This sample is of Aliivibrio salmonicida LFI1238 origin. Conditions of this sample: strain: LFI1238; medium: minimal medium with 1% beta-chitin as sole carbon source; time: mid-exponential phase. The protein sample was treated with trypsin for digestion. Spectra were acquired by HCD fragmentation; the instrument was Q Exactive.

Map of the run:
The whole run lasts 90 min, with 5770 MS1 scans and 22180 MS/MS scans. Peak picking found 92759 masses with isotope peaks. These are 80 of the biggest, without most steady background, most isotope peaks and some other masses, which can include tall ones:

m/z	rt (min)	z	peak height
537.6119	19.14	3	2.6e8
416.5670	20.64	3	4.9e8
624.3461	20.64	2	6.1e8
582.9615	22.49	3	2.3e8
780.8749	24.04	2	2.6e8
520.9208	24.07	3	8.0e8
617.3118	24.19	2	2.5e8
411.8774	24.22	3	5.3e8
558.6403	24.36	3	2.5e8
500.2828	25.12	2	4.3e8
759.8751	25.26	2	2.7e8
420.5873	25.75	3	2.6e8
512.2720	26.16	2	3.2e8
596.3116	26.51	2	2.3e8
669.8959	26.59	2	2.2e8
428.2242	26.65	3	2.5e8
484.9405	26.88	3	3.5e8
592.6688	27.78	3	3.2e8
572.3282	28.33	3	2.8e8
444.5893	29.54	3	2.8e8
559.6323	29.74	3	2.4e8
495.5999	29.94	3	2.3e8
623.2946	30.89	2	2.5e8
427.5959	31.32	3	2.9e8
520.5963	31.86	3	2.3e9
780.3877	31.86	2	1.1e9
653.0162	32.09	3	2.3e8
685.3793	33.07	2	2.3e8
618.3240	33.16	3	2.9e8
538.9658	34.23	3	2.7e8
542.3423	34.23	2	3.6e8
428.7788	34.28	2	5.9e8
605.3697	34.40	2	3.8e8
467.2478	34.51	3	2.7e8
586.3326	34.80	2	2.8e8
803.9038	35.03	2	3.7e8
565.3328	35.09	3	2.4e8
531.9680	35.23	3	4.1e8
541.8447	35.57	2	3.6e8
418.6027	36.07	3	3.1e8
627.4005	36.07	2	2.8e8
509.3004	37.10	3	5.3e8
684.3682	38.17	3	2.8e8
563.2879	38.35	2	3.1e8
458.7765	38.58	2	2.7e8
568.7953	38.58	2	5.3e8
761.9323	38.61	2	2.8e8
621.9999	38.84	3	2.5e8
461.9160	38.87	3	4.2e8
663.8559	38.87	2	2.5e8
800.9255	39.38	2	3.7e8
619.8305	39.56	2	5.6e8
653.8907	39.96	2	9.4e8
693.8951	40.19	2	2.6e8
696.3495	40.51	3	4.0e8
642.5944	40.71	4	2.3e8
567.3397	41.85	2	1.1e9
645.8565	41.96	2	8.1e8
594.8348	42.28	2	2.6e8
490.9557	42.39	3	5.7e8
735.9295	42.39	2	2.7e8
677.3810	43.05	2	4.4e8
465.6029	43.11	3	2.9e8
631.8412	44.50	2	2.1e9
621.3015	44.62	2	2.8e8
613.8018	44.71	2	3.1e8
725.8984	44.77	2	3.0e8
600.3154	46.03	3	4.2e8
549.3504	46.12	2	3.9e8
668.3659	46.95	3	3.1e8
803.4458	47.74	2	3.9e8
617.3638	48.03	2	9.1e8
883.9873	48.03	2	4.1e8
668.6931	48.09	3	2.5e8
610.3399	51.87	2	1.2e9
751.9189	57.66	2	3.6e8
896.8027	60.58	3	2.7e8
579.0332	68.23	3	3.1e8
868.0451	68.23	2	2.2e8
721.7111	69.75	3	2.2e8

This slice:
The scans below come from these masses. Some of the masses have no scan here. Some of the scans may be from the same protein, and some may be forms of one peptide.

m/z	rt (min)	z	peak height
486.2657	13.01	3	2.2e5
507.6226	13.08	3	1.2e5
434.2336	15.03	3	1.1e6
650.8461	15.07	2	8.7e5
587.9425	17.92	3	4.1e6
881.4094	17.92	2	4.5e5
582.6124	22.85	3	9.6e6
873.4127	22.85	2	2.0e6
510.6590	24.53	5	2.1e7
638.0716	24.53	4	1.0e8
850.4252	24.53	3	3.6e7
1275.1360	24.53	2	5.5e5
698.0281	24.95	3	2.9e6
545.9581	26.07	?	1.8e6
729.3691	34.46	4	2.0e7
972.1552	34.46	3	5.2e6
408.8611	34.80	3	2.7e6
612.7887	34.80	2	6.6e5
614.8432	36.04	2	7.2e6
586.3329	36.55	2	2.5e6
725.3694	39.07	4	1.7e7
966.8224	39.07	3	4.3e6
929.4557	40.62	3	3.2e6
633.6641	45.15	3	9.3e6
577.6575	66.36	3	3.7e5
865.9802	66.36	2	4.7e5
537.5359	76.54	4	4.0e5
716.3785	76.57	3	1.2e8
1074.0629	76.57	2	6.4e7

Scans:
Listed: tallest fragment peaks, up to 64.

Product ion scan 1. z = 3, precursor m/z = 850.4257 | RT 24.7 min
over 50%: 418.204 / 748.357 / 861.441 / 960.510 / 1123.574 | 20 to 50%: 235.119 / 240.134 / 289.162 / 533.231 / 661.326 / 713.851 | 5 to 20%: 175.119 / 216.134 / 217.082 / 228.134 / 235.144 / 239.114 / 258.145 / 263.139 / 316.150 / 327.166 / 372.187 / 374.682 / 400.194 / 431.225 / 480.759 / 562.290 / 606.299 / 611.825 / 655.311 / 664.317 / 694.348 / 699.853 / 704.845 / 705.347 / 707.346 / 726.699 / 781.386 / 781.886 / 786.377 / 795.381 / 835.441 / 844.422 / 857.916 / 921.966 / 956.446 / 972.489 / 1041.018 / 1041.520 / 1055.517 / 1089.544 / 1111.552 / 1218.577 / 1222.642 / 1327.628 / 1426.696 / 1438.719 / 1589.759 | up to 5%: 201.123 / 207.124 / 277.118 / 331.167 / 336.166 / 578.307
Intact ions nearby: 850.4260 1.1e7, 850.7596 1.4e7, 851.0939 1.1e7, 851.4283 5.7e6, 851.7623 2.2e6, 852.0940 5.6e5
Peak assignments: 175.12 (y1), 289.16 (y3), 418.20 (y4), 533.23 (y5), 661.33 (y6), 331.17 (y6²⁺), 748.36 (y7), 374.68 (y7²⁺), 861.44 (y8), 431.23 (y8²⁺), 960.51 (y9), 480.76 (y9²⁺), 1123.57 (y10), 562.29 (y10²⁺), 1222.64 (y11), 611.83 (y11²⁺), 1438.72 (y13), 857.92 (y15²⁺), 921.97 (y16²⁺), 972.49 (y17²⁺), 1041.02 (y18²⁺), 1089.54 (y19²⁺), 258.15 (b3), 372.19 (b4), 606.30 (b6), 707.35 (b7), 835.44 (b8), 1111.55 (b10), 1327.63 (b12), 664.32 (b12²⁺), 1426.70 (b13), 713.85 (b13²⁺), 1589.76 (b14), 795.38 (b14²⁺), 400.19 (y4-H2O), 240.13 (b3-H2O), 655.31 (b12-H2O²⁺), 704.85 (b13-H2O²⁺), 786.38 (b14-H2O²⁺), 578.31 (a6), 844.42 (precursor-H2O³⁺), 201.12 (internal SI), 207.12 (internal PH-CO), 216.13 (internal SK), 217.08 (internal ES), 228.13 (internal IN), 235.12 (internal PH), 235.14 (internal VY-CO), 239.11 (internal HT), 263.14 (internal VY), 277.12 (internal FE), 316.15 (internal SEV), 336.17 (internal PHT), 705.35 (b13-H2O²⁺ 13C), 1041.52 (y18²⁺ 13C)
Peptide: GSINPHTKFESEVYVLSKDEGGR
Assignment confidence: confident

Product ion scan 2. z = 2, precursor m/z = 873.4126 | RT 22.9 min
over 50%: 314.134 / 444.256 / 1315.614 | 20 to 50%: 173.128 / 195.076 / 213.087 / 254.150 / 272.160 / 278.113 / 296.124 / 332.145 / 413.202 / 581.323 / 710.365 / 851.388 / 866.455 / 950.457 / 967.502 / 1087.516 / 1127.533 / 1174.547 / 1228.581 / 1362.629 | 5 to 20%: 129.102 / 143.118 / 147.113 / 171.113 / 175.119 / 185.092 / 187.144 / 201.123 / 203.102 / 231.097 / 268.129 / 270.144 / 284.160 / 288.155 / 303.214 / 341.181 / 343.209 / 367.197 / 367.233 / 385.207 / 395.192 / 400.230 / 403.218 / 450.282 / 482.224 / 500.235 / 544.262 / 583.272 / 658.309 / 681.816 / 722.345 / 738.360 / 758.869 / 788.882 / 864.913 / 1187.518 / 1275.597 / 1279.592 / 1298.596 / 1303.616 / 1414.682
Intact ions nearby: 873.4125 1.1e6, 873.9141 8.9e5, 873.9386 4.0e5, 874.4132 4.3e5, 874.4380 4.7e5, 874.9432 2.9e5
Peak assignments: 147.11 (y1), 303.21 (y2), 450.28 (y3), 581.32 (y4), 710.37 (y5), 866.46 (y7), 967.50 (y8), 1127.53 (y9), 1228.58 (y10), 1315.61 (y11), 658.31 (y11²⁺), 1414.68 (y12), 231.10 (b2), 332.15 (b3), 129.10 (y1-H2O), 1298.60 (y11-NH3), 213.09 (b2-H2O), 314.13 (b3-H2O), 413.20 (b4-H2O), 500.24 (b5-H2O), 203.10 (a2), 173.13 (internal TV-CO), 201.12 (internal TV), 270.14 (internal TVS-H2O), 288.16 (internal TVS)
Peptide: ETTVSTC[+57.0215]TGVEMFRK
Assignment confidence: confident
Likely co-fragmented peptide: GITISTSHVEYDTPAR, charge 2, m/z 873.94; its peaks: 171.11 (b2), 175.12 (y1), 272.16 (b3), 343.21 (y3), 444.26 (y4), 722.35 (y6), 851.39 (y7), 950.46 (y8), 1087.52 (y9), 1174.55 (y10), 1275.60 (y11), 1303.62 (b12), 1362.63 (y12)

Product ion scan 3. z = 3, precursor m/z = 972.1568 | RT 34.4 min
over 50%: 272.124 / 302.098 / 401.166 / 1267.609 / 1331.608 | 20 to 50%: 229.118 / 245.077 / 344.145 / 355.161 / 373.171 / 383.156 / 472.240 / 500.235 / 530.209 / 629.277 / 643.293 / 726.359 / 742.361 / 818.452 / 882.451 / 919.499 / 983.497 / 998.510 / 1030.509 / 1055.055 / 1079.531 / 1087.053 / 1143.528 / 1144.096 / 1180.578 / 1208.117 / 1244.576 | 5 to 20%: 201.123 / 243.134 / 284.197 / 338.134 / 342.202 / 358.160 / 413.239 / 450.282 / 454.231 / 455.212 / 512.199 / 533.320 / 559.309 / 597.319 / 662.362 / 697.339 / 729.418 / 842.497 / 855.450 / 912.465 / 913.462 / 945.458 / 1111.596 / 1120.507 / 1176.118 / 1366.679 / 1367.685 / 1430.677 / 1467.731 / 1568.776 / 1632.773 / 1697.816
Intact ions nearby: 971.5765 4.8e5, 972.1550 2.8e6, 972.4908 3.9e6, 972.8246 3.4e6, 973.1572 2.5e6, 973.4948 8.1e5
Peak assignments: 450.28 (y3), 597.32 (y4), 726.36 (y5), 882.45 (y7), 983.50 (y8), 1143.53 (y9), 1244.58 (y10), 1331.61 (y11), 1430.68 (y12), 1632.77 (y14), 945.46 (y16²⁺), 1030.51 (y18²⁺), 1087.05 (y19²⁺), 1208.12 (y21²⁺), 272.12 (b3), 401.17 (b4), 500.24 (b5), 629.28 (b6), 742.36 (b7), 855.45 (b8), 912.47 (b9), 533.32 (y4-CH4SO), 662.36 (y5-CH4SO), 818.45 (y7-CH4SO), 919.50 (y8-CH4SO), 1079.53 (y9-CH4SO), 1180.58 (y10-CH4SO), 1267.61 (y11-CH4SO), 1366.68 (y12-CH4SO), 1467.73 (y13-CH4SO), 1568.78 (y14-CH4SO), 1697.82 (y15-CH4SO), 913.46 (y16-CH4SO²⁺), 998.51 (y18-CH4SO²⁺), 1055.06 (y19-CH4SO²⁺), 1176.12 (y21-CH4SO²⁺), 383.16 (b4-H2O), 373.17 (a4), 472.24 (a5), 201.12 (internal TV), 229.12 (internal EV), 243.13 (internal EI), 245.08 (internal DE), 284.20 (internal IIG), 302.10 (internal GDE), 342.20 (internal VEI), 344.15 (internal DEV), 358.16 (internal EVE), 413.24 (internal EIIG), 1367.69 (y12-CH4SO 13C)
Peptide: VGDEVEIIGIKETTVSTC[+57.0215]TGVEM[+15.9949]FRK
Assignment confidence: confident

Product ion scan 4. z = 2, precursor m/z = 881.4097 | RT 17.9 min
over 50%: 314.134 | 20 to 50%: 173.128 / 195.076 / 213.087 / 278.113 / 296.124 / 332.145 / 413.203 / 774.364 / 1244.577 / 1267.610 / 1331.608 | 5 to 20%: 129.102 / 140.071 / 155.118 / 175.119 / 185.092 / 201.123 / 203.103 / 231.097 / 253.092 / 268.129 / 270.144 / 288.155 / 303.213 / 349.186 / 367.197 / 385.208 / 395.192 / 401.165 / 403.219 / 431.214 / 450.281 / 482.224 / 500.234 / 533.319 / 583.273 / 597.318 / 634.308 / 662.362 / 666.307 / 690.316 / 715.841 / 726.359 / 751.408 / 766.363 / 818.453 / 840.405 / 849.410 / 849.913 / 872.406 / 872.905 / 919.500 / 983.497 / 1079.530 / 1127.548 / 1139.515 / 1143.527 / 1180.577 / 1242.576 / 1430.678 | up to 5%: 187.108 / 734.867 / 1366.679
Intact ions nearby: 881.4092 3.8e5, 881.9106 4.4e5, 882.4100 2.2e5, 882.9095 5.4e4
Against scan 2, this peptide measures about 15.99 Da heavier. Shared peaks include scan 2's b2, b3, y2 and y3. Moved by the same mass: that scan's y4 to 597.32, y5 to 726.36, y8 to 983.50, y9 to 1143.53, y10 to 1244.58.
Peak assignments: 303.21 (y2), 450.28 (y3), 597.32 (y4), 726.36 (y5), 983.50 (y8), 1143.53 (y9), 1244.58 (y10), 1331.61 (y11), 666.31 (y11²⁺), 1430.68 (y12), 715.84 (y12²⁺), 766.36 (y13²⁺), 231.10 (b2), 332.15 (b3), 431.21 (b4), 129.10 (y1-H2O), 533.32 (y4-CH4SO), 662.36 (y5-CH4SO), 818.45 (y7-CH4SO), 919.50 (y8-CH4SO), 1079.53 (y9-CH4SO), 1180.58 (y10-CH4SO), 1267.61 (y11-CH4SO), 634.31 (y11-CH4SO²⁺), 1366.68 (y12-CH4SO), 213.09 (b2-H2O), 314.13 (b3-H2O), 413.20 (b4-H2O), 500.23 (b5-H2O), 203.10 (a2), 403.22 (a4), 849.41 (precursor-CH4SO²⁺), 872.41 (precursor-H2O²⁺), 872.91 (precursor-NH3²⁺), 173.13 (internal TV-CO), 187.11 (internal VS), 201.12 (internal TV), 270.14 (internal TVS-H2O), 288.16 (internal TVS), 849.91 (precursor-CH4SO²⁺ 13C)
Peptide: ETTVSTC[+57.0215]TGVEM[+15.9949]FRK
Assignment confidence: confident

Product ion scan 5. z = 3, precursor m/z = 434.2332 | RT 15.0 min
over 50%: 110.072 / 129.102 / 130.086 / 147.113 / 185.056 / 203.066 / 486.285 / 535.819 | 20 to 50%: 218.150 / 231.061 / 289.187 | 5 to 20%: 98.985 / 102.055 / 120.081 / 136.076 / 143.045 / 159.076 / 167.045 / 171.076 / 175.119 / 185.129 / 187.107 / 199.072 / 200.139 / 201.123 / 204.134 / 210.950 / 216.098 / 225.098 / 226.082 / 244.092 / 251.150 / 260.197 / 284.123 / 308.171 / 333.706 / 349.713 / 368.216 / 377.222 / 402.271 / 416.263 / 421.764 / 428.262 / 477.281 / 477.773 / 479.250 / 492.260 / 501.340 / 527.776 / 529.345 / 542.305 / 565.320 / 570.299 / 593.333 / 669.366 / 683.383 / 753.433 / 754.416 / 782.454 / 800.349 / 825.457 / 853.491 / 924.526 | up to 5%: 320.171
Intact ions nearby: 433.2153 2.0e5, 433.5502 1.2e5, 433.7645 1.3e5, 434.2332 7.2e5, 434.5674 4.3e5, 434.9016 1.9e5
Peak assignments: 147.11 (y1), 218.15 (y2), 289.19 (y3), 402.27 (y4), 501.34 (y5), 421.76 (y8²⁺), 486.29 (y9²⁺), 535.82 (y10²⁺), 593.33 (y11²⁺), 231.06 (b2), 800.35 (b7), 129.10 (y1-H2O), 130.09 (y1-NH3), 200.14 (y2-H2O), 201.12 (y2-NH3), 477.28 (y9-H2O²⁺), 477.77 (y9-NH3²⁺), 203.07 (a2), 185.13 (internal LA), 102.06 (immonium E)
Peptide: DDVERGQVLAAK
Assignment confidence: confident

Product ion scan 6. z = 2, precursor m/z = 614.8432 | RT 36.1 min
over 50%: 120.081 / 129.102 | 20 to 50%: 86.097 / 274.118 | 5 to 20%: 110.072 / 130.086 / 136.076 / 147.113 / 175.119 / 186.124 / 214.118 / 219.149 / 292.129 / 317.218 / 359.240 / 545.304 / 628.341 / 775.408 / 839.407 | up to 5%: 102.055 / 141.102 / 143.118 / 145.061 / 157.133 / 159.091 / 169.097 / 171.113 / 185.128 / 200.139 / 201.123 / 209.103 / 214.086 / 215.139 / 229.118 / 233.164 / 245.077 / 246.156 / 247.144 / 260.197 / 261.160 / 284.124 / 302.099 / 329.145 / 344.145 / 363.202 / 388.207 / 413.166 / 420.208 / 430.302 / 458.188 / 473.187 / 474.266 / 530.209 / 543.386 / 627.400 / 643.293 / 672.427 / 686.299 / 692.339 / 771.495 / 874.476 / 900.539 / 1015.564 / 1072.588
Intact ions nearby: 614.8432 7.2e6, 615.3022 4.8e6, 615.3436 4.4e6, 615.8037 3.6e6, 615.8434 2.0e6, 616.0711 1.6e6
Peak assignments: 147.11 (y1), 260.20 (y2), 317.22 (y3), 430.30 (y4), 543.39 (y5), 672.43 (y6), 771.50 (y7), 900.54 (y8), 1015.56 (y9), 1072.59 (y10), 214.12 (b2), 329.15 (b3), 458.19 (b4), 686.30 (b6), 130.09 (y1-NH3), 129.10 (a1), 186.12 (a2), 143.12 (internal IG-CO), 171.11 (internal IG), 201.12 (internal EV-CO), 229.12 (internal EV), 245.08 (internal DE), 302.10 (internal GDE), 344.15 (internal DEV), 473.19 (internal DEVE), 86.10 (immonium L/I), 102.06 (immonium E)
Peptide: [+57.0215]-VGDEVEIIGIK
Assignment confidence: probable

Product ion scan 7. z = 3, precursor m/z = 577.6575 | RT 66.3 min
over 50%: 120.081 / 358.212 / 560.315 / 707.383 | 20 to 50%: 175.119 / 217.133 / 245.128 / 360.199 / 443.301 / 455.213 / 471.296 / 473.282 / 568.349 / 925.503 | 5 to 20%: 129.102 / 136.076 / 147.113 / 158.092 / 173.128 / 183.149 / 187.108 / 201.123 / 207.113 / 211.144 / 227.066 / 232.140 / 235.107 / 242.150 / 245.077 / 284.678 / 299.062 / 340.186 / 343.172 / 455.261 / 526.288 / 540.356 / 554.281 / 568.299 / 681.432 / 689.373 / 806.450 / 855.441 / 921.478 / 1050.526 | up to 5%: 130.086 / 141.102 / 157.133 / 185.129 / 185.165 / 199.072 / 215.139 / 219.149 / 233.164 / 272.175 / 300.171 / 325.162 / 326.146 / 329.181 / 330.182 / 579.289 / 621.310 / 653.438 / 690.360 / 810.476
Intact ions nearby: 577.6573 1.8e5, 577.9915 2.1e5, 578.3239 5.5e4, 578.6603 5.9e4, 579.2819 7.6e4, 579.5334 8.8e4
Peak assignments: 175.12 (y1), 232.14 (y2), 360.20 (y3), 473.28 (y4), 560.32 (y5), 707.38 (y6), 806.45 (y7), 921.48 (y8), 1050.53 (y9), 245.13 (b2), 358.21 (b3), 471.30 (b4), 568.35 (b5), 681.43 (b6), 810.48 (b7), 925.50 (b8), 158.09 (y1-NH3), 343.17 (y3-NH3), 689.37 (y6-H2O), 690.36 (y6-NH3), 217.13 (a2), 443.30 (a4), 540.36 (a5), 653.44 (a6), 173.13 (internal SI-CO), 183.15 (internal LP-CO), 201.12 (internal SI), 207.11 (internal FS-CO), 211.14 (internal LP), 227.07 (internal ED-H2O), 235.11 (internal FS), 242.15 (internal IQ), 245.08 (internal ED), 329.18 (internal SIQ), 340.19 (internal PIE), 455.21 (internal PIED), 554.28 (internal PIEDV), 120.08 (immonium F)
Peptide: PFLLPIEDVFSIQGR
Assignment confidence: probable

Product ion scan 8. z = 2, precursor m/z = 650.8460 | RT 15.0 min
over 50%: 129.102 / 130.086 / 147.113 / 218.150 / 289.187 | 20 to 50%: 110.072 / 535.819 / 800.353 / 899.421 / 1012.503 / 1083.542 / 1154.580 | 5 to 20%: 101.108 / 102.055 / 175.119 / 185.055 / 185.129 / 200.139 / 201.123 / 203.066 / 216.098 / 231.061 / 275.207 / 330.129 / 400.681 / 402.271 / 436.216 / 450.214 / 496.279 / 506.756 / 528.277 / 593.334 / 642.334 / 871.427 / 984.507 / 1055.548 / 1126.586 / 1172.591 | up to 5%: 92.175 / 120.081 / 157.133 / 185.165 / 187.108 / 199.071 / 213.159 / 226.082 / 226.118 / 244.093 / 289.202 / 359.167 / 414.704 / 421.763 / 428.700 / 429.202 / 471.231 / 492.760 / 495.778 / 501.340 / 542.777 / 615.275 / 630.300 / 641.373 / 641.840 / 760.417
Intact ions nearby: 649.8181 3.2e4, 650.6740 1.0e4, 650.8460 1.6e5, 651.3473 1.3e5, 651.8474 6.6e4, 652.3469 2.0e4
Same neutral mass as scan 5, in a different charge state and at about the same time. The peaks in common include that scan's y1, y2, y3, y4, y5, y8²⁺, y10²⁺ and y11²⁺.
Peak assignments: 147.11 (y1), 218.15 (y2), 289.19 (y3), 402.27 (y4), 501.34 (y5), 421.76 (y8²⁺), 535.82 (y10²⁺), 593.33 (y11²⁺), 231.06 (b2), 330.13 (b3), 615.28 (b5), 800.35 (b7), 400.68 (b7²⁺), 899.42 (b8), 450.21 (b8²⁺), 1012.50 (b9), 506.76 (b9²⁺), 1083.54 (b10), 1154.58 (b11), 129.10 (y1-H2O), 130.09 (y1-NH3), 200.14 (y2-H2O), 201.12 (y2-NH3), 203.07 (a2), 871.43 (a8), 984.51 (a9), 1055.55 (a10), 1126.59 (a11), 641.84 (precursor-H2O²⁺), 642.33 (precursor-NH3²⁺), 157.13 (internal LA-CO), 185.13 (internal LA), 185.17 (internal VL-CO), 213.16 (internal VL), 471.23 (internal ERGQ), 101.11 (immonium K), 102.06 (immonium E)
Peptide: DDVERGQVLAAK
Assignment confidence: confident

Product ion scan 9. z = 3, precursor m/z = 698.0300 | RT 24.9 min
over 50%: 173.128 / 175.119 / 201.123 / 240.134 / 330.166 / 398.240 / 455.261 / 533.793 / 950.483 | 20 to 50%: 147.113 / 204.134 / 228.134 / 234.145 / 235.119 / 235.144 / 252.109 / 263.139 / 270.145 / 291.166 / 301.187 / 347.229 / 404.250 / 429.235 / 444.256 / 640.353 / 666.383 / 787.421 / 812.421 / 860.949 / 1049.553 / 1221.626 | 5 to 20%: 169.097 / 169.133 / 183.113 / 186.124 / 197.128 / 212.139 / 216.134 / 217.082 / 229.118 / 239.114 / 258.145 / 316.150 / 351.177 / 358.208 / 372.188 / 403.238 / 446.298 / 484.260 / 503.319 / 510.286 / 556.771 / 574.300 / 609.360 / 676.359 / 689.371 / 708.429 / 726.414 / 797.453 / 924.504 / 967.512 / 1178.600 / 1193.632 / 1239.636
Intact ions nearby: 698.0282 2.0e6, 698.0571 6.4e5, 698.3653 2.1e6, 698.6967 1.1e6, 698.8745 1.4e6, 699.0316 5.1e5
Peak assignments: 147.11 (y1), 234.15 (y2), 347.23 (y3), 446.30 (y4), 609.36 (y5), 708.43 (y6), 924.50 (y8), 812.42 (y13²⁺), 860.95 (y14²⁺), 258.15 (b3), 372.19 (b4), 216.13 (y2-H2O), 240.13 (b3-H2O)
Peptide: GSINPHTK[+57.0215]FESEVYVLSK
Assignment confidence: unlikely
Could also be: GSINPH[+57.0215]TKFESEVYVLSK - unlikely; GSINPHTKFE[+57.0215]SEVYVLSK - unlikely
The fragments leave the site open.

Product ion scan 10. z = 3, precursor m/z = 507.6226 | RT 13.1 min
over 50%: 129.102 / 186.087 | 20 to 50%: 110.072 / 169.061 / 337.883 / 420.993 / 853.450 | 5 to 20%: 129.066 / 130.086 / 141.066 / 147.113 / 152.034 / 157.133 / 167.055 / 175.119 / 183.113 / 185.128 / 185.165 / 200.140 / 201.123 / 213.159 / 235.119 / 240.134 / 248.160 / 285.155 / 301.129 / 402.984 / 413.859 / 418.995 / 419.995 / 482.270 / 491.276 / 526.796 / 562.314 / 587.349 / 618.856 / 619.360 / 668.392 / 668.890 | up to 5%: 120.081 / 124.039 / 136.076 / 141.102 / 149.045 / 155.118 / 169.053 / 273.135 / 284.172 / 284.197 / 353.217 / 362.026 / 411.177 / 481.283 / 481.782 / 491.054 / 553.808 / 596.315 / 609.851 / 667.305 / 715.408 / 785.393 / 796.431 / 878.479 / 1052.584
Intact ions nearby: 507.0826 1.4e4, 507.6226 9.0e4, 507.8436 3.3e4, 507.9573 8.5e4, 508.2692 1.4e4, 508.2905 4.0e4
Peak assignments: 147.11 (y1), 248.16 (y2), 482.27 (y4), 596.32 (y5), 796.43 (y7), 853.45 (y8), 491.28 (y9²⁺), 1052.58 (y10), 526.80 (y10²⁺), 562.31 (y11²⁺), 618.86 (y12²⁺), 668.39 (y13²⁺), 186.09 (b2), 285.16 (b3), 129.10 (y1-H2O), 130.09 (y1-NH3), 609.85 (y12-H2O²⁺), 169.06 (b2-NH3), 157.13 (internal LA-CO), 183.11 (internal SI-H2O), 185.13 (internal LA), 185.17 (internal VL-CO), 200.14 (internal AK), 201.12 (internal SI), 213.16 (internal VL), 235.12 (internal PH), 284.20 (internal VLA), 110.07 (immonium H), 619.36 (y12²⁺ 13C), 668.89 (y13²⁺ 13C)
Peptide: GQVLAAKGSINPHTK
Assignment confidence: confident

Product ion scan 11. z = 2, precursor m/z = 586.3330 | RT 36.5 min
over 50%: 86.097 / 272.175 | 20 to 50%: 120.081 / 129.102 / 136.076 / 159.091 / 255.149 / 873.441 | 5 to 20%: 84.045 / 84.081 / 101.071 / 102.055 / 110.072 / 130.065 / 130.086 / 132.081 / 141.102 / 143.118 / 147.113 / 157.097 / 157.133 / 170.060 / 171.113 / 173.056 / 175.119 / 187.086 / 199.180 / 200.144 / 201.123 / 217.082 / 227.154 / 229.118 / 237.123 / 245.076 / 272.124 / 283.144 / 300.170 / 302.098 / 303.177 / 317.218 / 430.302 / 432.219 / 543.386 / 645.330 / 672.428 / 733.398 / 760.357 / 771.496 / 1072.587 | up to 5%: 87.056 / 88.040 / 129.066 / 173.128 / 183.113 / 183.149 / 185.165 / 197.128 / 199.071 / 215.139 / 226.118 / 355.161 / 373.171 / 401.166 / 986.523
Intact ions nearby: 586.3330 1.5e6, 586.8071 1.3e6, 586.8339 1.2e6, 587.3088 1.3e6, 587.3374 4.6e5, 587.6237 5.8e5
Relative to scan 6, this peptide measures about 57.02 Da lighter. Recurring here: that scan's y1, y3, y4, y5, y6, y7 and y10. Shifted by that mass: that scan's b2 to 157.10, b3 to 272.12, b4 to 401.17.
Peak assignments: 147.11 (y1), 317.22 (y3), 430.30 (y4), 543.39 (y5), 672.43 (y6), 771.50 (y7), 1072.59 (y10), 157.10 (b2), 272.12 (b3), 401.17 (b4), 130.09 (y1-NH3), 129.10 (a2), 373.17 (a4), 302.10 (internal GDE), 84.05 (immonium E-H2O), 84.08 (immonium K-NH3), 86.10 (immonium L/I), 88.04 (immonium D), 102.06 (immonium E)
Peptide: VGDEVEIIGIK
Assignment confidence: confident
Likely co-fragmented peptide: WILDNVEGAR, charge 2, m/z 586.81; its peaks: 175.12 (y1), 300.17 (b2), 303.18 (y3), 432.22 (y4), 645.33 (y6), 760.36 (y7), 873.44 (y8), 986.52 (y9)

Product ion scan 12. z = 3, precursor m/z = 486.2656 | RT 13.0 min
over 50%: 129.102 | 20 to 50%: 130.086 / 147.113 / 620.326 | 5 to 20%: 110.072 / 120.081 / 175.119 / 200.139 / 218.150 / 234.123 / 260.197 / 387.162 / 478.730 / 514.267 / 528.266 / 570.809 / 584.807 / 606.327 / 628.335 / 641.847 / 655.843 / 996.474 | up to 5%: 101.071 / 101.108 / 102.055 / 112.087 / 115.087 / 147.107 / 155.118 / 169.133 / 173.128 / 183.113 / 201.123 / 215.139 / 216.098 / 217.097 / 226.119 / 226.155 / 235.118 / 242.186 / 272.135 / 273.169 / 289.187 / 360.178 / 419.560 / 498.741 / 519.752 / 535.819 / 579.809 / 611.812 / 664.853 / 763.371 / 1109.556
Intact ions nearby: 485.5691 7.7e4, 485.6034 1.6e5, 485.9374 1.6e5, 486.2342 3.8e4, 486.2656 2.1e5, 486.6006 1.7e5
Relative to scan 5, this peptide measures about 156.10 Da heavier. Shared peaks include that scan's y1, y2, y3 and y10²⁺. Moved by the same mass: that scan's b2 to 387.16 (b3 here).
Peak assignments: 147.11 (y1), 218.15 (y2), 289.19 (y3), 535.82 (y10²⁺), 272.14 (b2), 387.16 (b3), 478.73 (b8²⁺), 528.27 (b9²⁺), 584.81 (b10²⁺), 620.33 (b11²⁺), 655.84 (b12²⁺), 129.10 (y1-H2O), 130.09 (y1-NH3), 200.14 (y2-H2O), 201.12 (y2-NH3), 641.85 (y12-H2O²⁺), 519.75 (b9-NH3²⁺), 611.81 (b11-NH3²⁺), 101.07 (immonium Q), 101.11 (immonium K), 102.06 (immonium E), 112.09 (immonium R-NH3)
Peptide: RDDVERGQVLAAK
Assignment confidence: confident

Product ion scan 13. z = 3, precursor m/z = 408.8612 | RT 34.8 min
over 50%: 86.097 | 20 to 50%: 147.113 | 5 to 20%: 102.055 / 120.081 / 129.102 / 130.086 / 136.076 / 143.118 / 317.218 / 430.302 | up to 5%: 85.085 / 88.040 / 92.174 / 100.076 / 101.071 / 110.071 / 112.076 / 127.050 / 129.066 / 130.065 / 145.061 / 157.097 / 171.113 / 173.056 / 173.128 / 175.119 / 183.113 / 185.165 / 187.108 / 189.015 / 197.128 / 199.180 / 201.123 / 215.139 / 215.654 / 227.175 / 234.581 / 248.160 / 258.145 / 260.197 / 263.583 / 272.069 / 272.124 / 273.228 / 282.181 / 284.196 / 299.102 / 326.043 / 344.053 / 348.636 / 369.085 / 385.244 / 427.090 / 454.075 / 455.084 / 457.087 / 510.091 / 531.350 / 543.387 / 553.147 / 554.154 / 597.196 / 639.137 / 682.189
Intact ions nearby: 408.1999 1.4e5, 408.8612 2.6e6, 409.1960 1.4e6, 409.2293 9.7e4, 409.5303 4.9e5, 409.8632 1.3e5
Relative to scan 6, this peptide measures about 4.11 Da lighter. Shared peaks include scan 6's y1, y2, y3, y4 and y5. Moved by the same mass: that scan's b4 to 454.08, b6 to 682.19.
Peak assignments: 147.11 (y1), 260.20 (y2), 317.22 (y3), 430.30 (y4), 215.65 (y4²⁺), 543.39 (y5), 157.10 (b2), 272.12 (b3), 454.08 (b4), 553.15 (b5), 682.19 (b6), 130.09 (y1-NH3), 129.10 (a2), 143.12 (internal IG-CO), 145.06 (internal GD-CO), 171.11 (internal IG), 173.06 (internal GD), 199.18 (internal II-CO), 227.18 (internal II), 284.20 (internal IIG), 86.10 (immonium L/I), 88.04 (immonium D), 102.06 (immonium E)
Peptide: VGDEVEIIGIK plus an iron(III) ion in place of three protons (+52.911 Da), site not determined
Assignment confidence: probable

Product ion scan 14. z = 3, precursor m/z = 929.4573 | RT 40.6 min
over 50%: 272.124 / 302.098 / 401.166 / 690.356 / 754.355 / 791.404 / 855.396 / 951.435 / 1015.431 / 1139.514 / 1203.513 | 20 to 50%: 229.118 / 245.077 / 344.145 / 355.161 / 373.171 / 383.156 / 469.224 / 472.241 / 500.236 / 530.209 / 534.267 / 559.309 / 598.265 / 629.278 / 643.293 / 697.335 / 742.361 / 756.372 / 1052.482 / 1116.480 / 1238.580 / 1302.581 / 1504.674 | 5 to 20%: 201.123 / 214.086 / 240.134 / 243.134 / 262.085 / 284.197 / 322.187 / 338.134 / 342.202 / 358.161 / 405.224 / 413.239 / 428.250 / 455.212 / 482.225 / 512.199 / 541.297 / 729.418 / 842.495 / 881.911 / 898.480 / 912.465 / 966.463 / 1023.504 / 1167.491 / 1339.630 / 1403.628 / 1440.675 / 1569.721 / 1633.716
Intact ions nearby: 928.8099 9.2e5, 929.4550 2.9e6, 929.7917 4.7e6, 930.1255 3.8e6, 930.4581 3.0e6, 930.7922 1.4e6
Relative to scan 3, the neutral mass is about 128.10 Da lighter. Recurring here: that scan's b3, b4, b5, b6, b7 and b9. Shifted by that mass: that scan's y3 to 322.19 (y2 here), y4 to 469.22 (y3 here), y5 to 598.27 (y4 here), y7 to 754.36 (y6 here), y8 to 855.40 (y7 here).
Peak assignments: 322.19 (y2), 469.22 (y3), 598.27 (y4), 697.34 (y5), 754.36 (y6), 855.40 (y7), 1015.43 (y8), 1116.48 (y9), 1203.51 (y10), 1302.58 (y11), 1403.63 (y12), 1504.67 (y13), 1633.72 (y14), 966.46 (y17²⁺), 272.12 (b3), 401.17 (b4), 500.24 (b5), 629.28 (b6), 742.36 (b7), 912.47 (b9), 405.22 (y3-CH4SO), 534.27 (y4-CH4SO), 690.36 (y6-CH4SO), 791.40 (y7-CH4SO), 951.44 (y8-CH4SO), 1052.48 (y9-CH4SO), 1139.51 (y10-CH4SO), 1238.58 (y11-CH4SO), 1339.63 (y12-CH4SO), 1440.68 (y13-CH4SO), 1569.72 (y14-CH4SO), 383.16 (b4-H2O), 482.23 (b5-H2O), 373.17 (a4), 472.24 (a5), 201.12 (internal TV), 229.12 (internal EV), 243.13 (internal EI), 245.08 (internal DE), 262.09 (internal TC[+57.0215]), 284.20 (internal IIG), 302.10 (internal GDE), 342.20 (internal VEI), 344.15 (internal DEV), 358.16 (internal EVE), 413.24 (internal EIIG), 428.25 (internal GIKE)
Peptide: VGDEVEIIGIKETTVSTC[+57.0215]TGVEM[+15.9949]FR
Assignment confidence: confident

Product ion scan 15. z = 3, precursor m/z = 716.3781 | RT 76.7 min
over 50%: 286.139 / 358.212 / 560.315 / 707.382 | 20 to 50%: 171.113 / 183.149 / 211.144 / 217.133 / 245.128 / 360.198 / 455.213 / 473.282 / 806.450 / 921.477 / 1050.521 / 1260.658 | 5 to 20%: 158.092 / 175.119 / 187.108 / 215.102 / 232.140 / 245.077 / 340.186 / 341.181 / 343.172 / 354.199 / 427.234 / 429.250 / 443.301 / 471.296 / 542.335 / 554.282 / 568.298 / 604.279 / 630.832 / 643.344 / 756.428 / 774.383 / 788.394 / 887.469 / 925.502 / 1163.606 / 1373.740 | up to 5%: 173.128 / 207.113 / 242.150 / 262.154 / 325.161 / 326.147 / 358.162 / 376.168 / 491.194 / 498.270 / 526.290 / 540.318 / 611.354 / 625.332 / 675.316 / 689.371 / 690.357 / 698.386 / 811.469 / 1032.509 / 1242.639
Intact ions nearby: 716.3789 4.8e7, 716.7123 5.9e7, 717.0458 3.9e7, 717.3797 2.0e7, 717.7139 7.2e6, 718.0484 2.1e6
Against scan 7, this peptide measures about 416.16 Da heavier. Shared peaks include that scan's y2, y3, y4, y5, y6, y7, y8 and y9. Shifted by that mass: scan 7's b3 to 774.38 (b7 here), b4 to 887.47 (b8 here).
Peak assignments: 175.12 (y1), 232.14 (y2), 360.20 (y3), 473.28 (y4), 560.32 (y5), 707.38 (y6), 354.20 (y6²⁺), 806.45 (y7), 921.48 (y8), 1050.52 (y9), 1163.61 (y10), 1260.66 (y11), 630.83 (y11²⁺), 1373.74 (y12), 171.11 (b2), 286.14 (b3), 774.38 (b7), 887.47 (b8), 158.09 (y1-NH3), 343.17 (y3-NH3), 689.37 (y6-H2O), 690.36 (y6-NH3), 1032.51 (y9-H2O), 1242.64 (y11-H2O), 183.15 (internal LP-CO), 187.11 (internal VD-CO), 211.14 (internal LP), 215.10 (internal VD), 217.13 (internal PF-CO), 242.15 (internal IQ), 245.08 (internal ED), 245.13 (internal PF), 340.19 (internal PIE), 358.16 (internal IED), 358.21 (internal PFL), 376.17 (internal MPF), 455.21 (internal PIED), 471.30 (internal PFLL), 491.19 (internal DMPF), 554.28 (internal PIEDV)
Peptide: AVDMPFLLPIEDVFSIQGR
Assignment confidence: confident

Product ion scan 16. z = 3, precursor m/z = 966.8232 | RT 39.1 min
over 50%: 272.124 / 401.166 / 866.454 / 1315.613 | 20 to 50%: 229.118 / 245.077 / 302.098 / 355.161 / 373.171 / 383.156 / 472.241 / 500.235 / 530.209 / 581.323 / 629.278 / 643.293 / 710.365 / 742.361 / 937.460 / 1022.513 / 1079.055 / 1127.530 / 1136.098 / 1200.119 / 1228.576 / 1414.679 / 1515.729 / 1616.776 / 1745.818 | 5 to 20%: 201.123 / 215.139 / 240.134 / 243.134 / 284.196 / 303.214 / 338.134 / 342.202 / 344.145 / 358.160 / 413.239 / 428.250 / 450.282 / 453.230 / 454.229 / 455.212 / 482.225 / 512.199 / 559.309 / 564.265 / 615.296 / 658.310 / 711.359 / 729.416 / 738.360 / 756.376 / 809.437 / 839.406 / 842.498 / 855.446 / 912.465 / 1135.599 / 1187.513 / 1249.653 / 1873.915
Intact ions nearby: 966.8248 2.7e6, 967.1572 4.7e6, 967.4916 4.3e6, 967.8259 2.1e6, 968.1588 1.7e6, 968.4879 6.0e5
Against scan 3, this peptide measures about 16.00 Da lighter. Shared peaks include that scan's b3, b4, b5, b6, b7, b8, b9 and y3. Shifted by that mass: that scan's y4 to 581.32, y5 to 710.37, y7 to 866.45, y9 to 1127.53, y10 to 1228.58.
Peak assignments: 303.21 (y2), 450.28 (y3), 581.32 (y4), 710.37 (y5), 809.44 (y6), 866.45 (y7), 1127.53 (y9), 564.27 (y9²⁺), 1228.58 (y10), 1315.61 (y11), 658.31 (y11²⁺), 1414.68 (y12), 1515.73 (y13), 1616.78 (y14), 1745.82 (y15), 1873.92 (y16), 937.46 (y16²⁺), 1022.51 (y18²⁺), 1079.06 (y19²⁺), 1135.60 (y20²⁺), 1200.12 (y21²⁺), 1249.65 (y22²⁺), 272.12 (b3), 401.17 (b4), 500.24 (b5), 629.28 (b6), 742.36 (b7), 855.45 (b8), 912.47 (b9), 383.16 (b4-H2O), 482.23 (b5-H2O), 373.17 (a4), 472.24 (a5), 201.12 (internal TV), 215.14 (internal EI-CO), 229.12 (internal EV), 243.13 (internal EI), 245.08 (internal DE), 284.20 (internal IIG), 302.10 (internal GDE), 342.20 (internal VEI), 344.15 (internal DEV), 358.16 (internal EVE), 413.24 (internal EIIG), 428.25 (internal GIKE), 1136.10 (y20²⁺ 13C)
Peptide: VGDEVEIIGIKETTVSTC[+57.0215]TGVEMFRK
Assignment confidence: confident

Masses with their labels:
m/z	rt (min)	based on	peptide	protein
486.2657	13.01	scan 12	RDDVERGQVLAAK	tuf
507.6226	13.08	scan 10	GQVLAAKGSINPHTK	tuf
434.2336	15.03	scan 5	DDVERGQVLAAK	tuf
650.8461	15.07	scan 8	DDVERGQVLAAK	tuf
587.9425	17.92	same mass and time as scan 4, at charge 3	ETTVSTC[+57.0215]TGVEM[+15.9949]FRK	tuf
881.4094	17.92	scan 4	ETTVSTC[+57.0215]TGVEM[+15.9949]FRK	tuf
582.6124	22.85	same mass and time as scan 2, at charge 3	ETTVSTC[+57.0215]TGVEMFRK	tuf
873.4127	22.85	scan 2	ETTVSTC[+57.0215]TGVEMFRK	tuf
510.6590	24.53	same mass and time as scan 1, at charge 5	GSINPHTKFESEVYVLSKDEGGR	tuf
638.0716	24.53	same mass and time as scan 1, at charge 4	GSINPHTKFESEVYVLSKDEGGR	tuf
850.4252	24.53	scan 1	GSINPHTKFESEVYVLSKDEGGR	tuf
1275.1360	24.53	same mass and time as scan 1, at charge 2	GSINPHTKFESEVYVLSKDEGGR	tuf
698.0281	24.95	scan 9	GSINPHTK[+57.0215]FESEVYVLSK (only a guess)	tuf, if the peptide is right
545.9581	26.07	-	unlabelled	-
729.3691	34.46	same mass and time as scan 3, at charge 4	VGDEVEIIGIKETTVSTC[+57.0215]TGVEM[+15.9949]FRK	tuf
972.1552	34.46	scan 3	VGDEVEIIGIKETTVSTC[+57.0215]TGVEM[+15.9949]FRK	tuf
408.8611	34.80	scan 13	VGDEVEIIGIK with an iron(III) ion in place of three protons (+52.911 Da) (unlocalised)	tuf
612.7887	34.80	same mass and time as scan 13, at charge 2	VGDEVEIIGIK with an iron(III) ion in place of three protons (+52.911 Da); the site is not settled	tuf
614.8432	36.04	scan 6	[+57.0215]-VGDEVEIIGIK	tuf
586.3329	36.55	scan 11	VGDEVEIIGIK	tuf
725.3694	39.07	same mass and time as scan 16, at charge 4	VGDEVEIIGIKETTVSTC[+57.0215]TGVEMFRK	tuf
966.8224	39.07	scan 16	VGDEVEIIGIKETTVSTC[+57.0215]TGVEMFRK	tuf
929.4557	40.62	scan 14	VGDEVEIIGIKETTVSTC[+57.0215]TGVEM[+15.9949]FR	tuf
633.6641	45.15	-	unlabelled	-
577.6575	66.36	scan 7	PFLLPIEDVFSIQGR	tuf
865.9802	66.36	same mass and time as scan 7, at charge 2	PFLLPIEDVFSIQGR	tuf
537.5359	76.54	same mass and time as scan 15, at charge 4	AVDMPFLLPIEDVFSIQGR	tuf
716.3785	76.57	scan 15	AVDMPFLLPIEDVFSIQGR	tuf
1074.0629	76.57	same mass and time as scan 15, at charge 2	AVDMPFLLPIEDVFSIQGR	tuf

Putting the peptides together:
- Scans 1, 2, 3, 4, 5, 6, 7, 8, 10, 11, 12, 13, 14, 15 and 16: 10 peptides of Elongation factor Tu (tuf, B6ENS0). These scans cover residues 206-224, 239-264 and 284-319 of its 394 residues. Scan 9 may belong here too.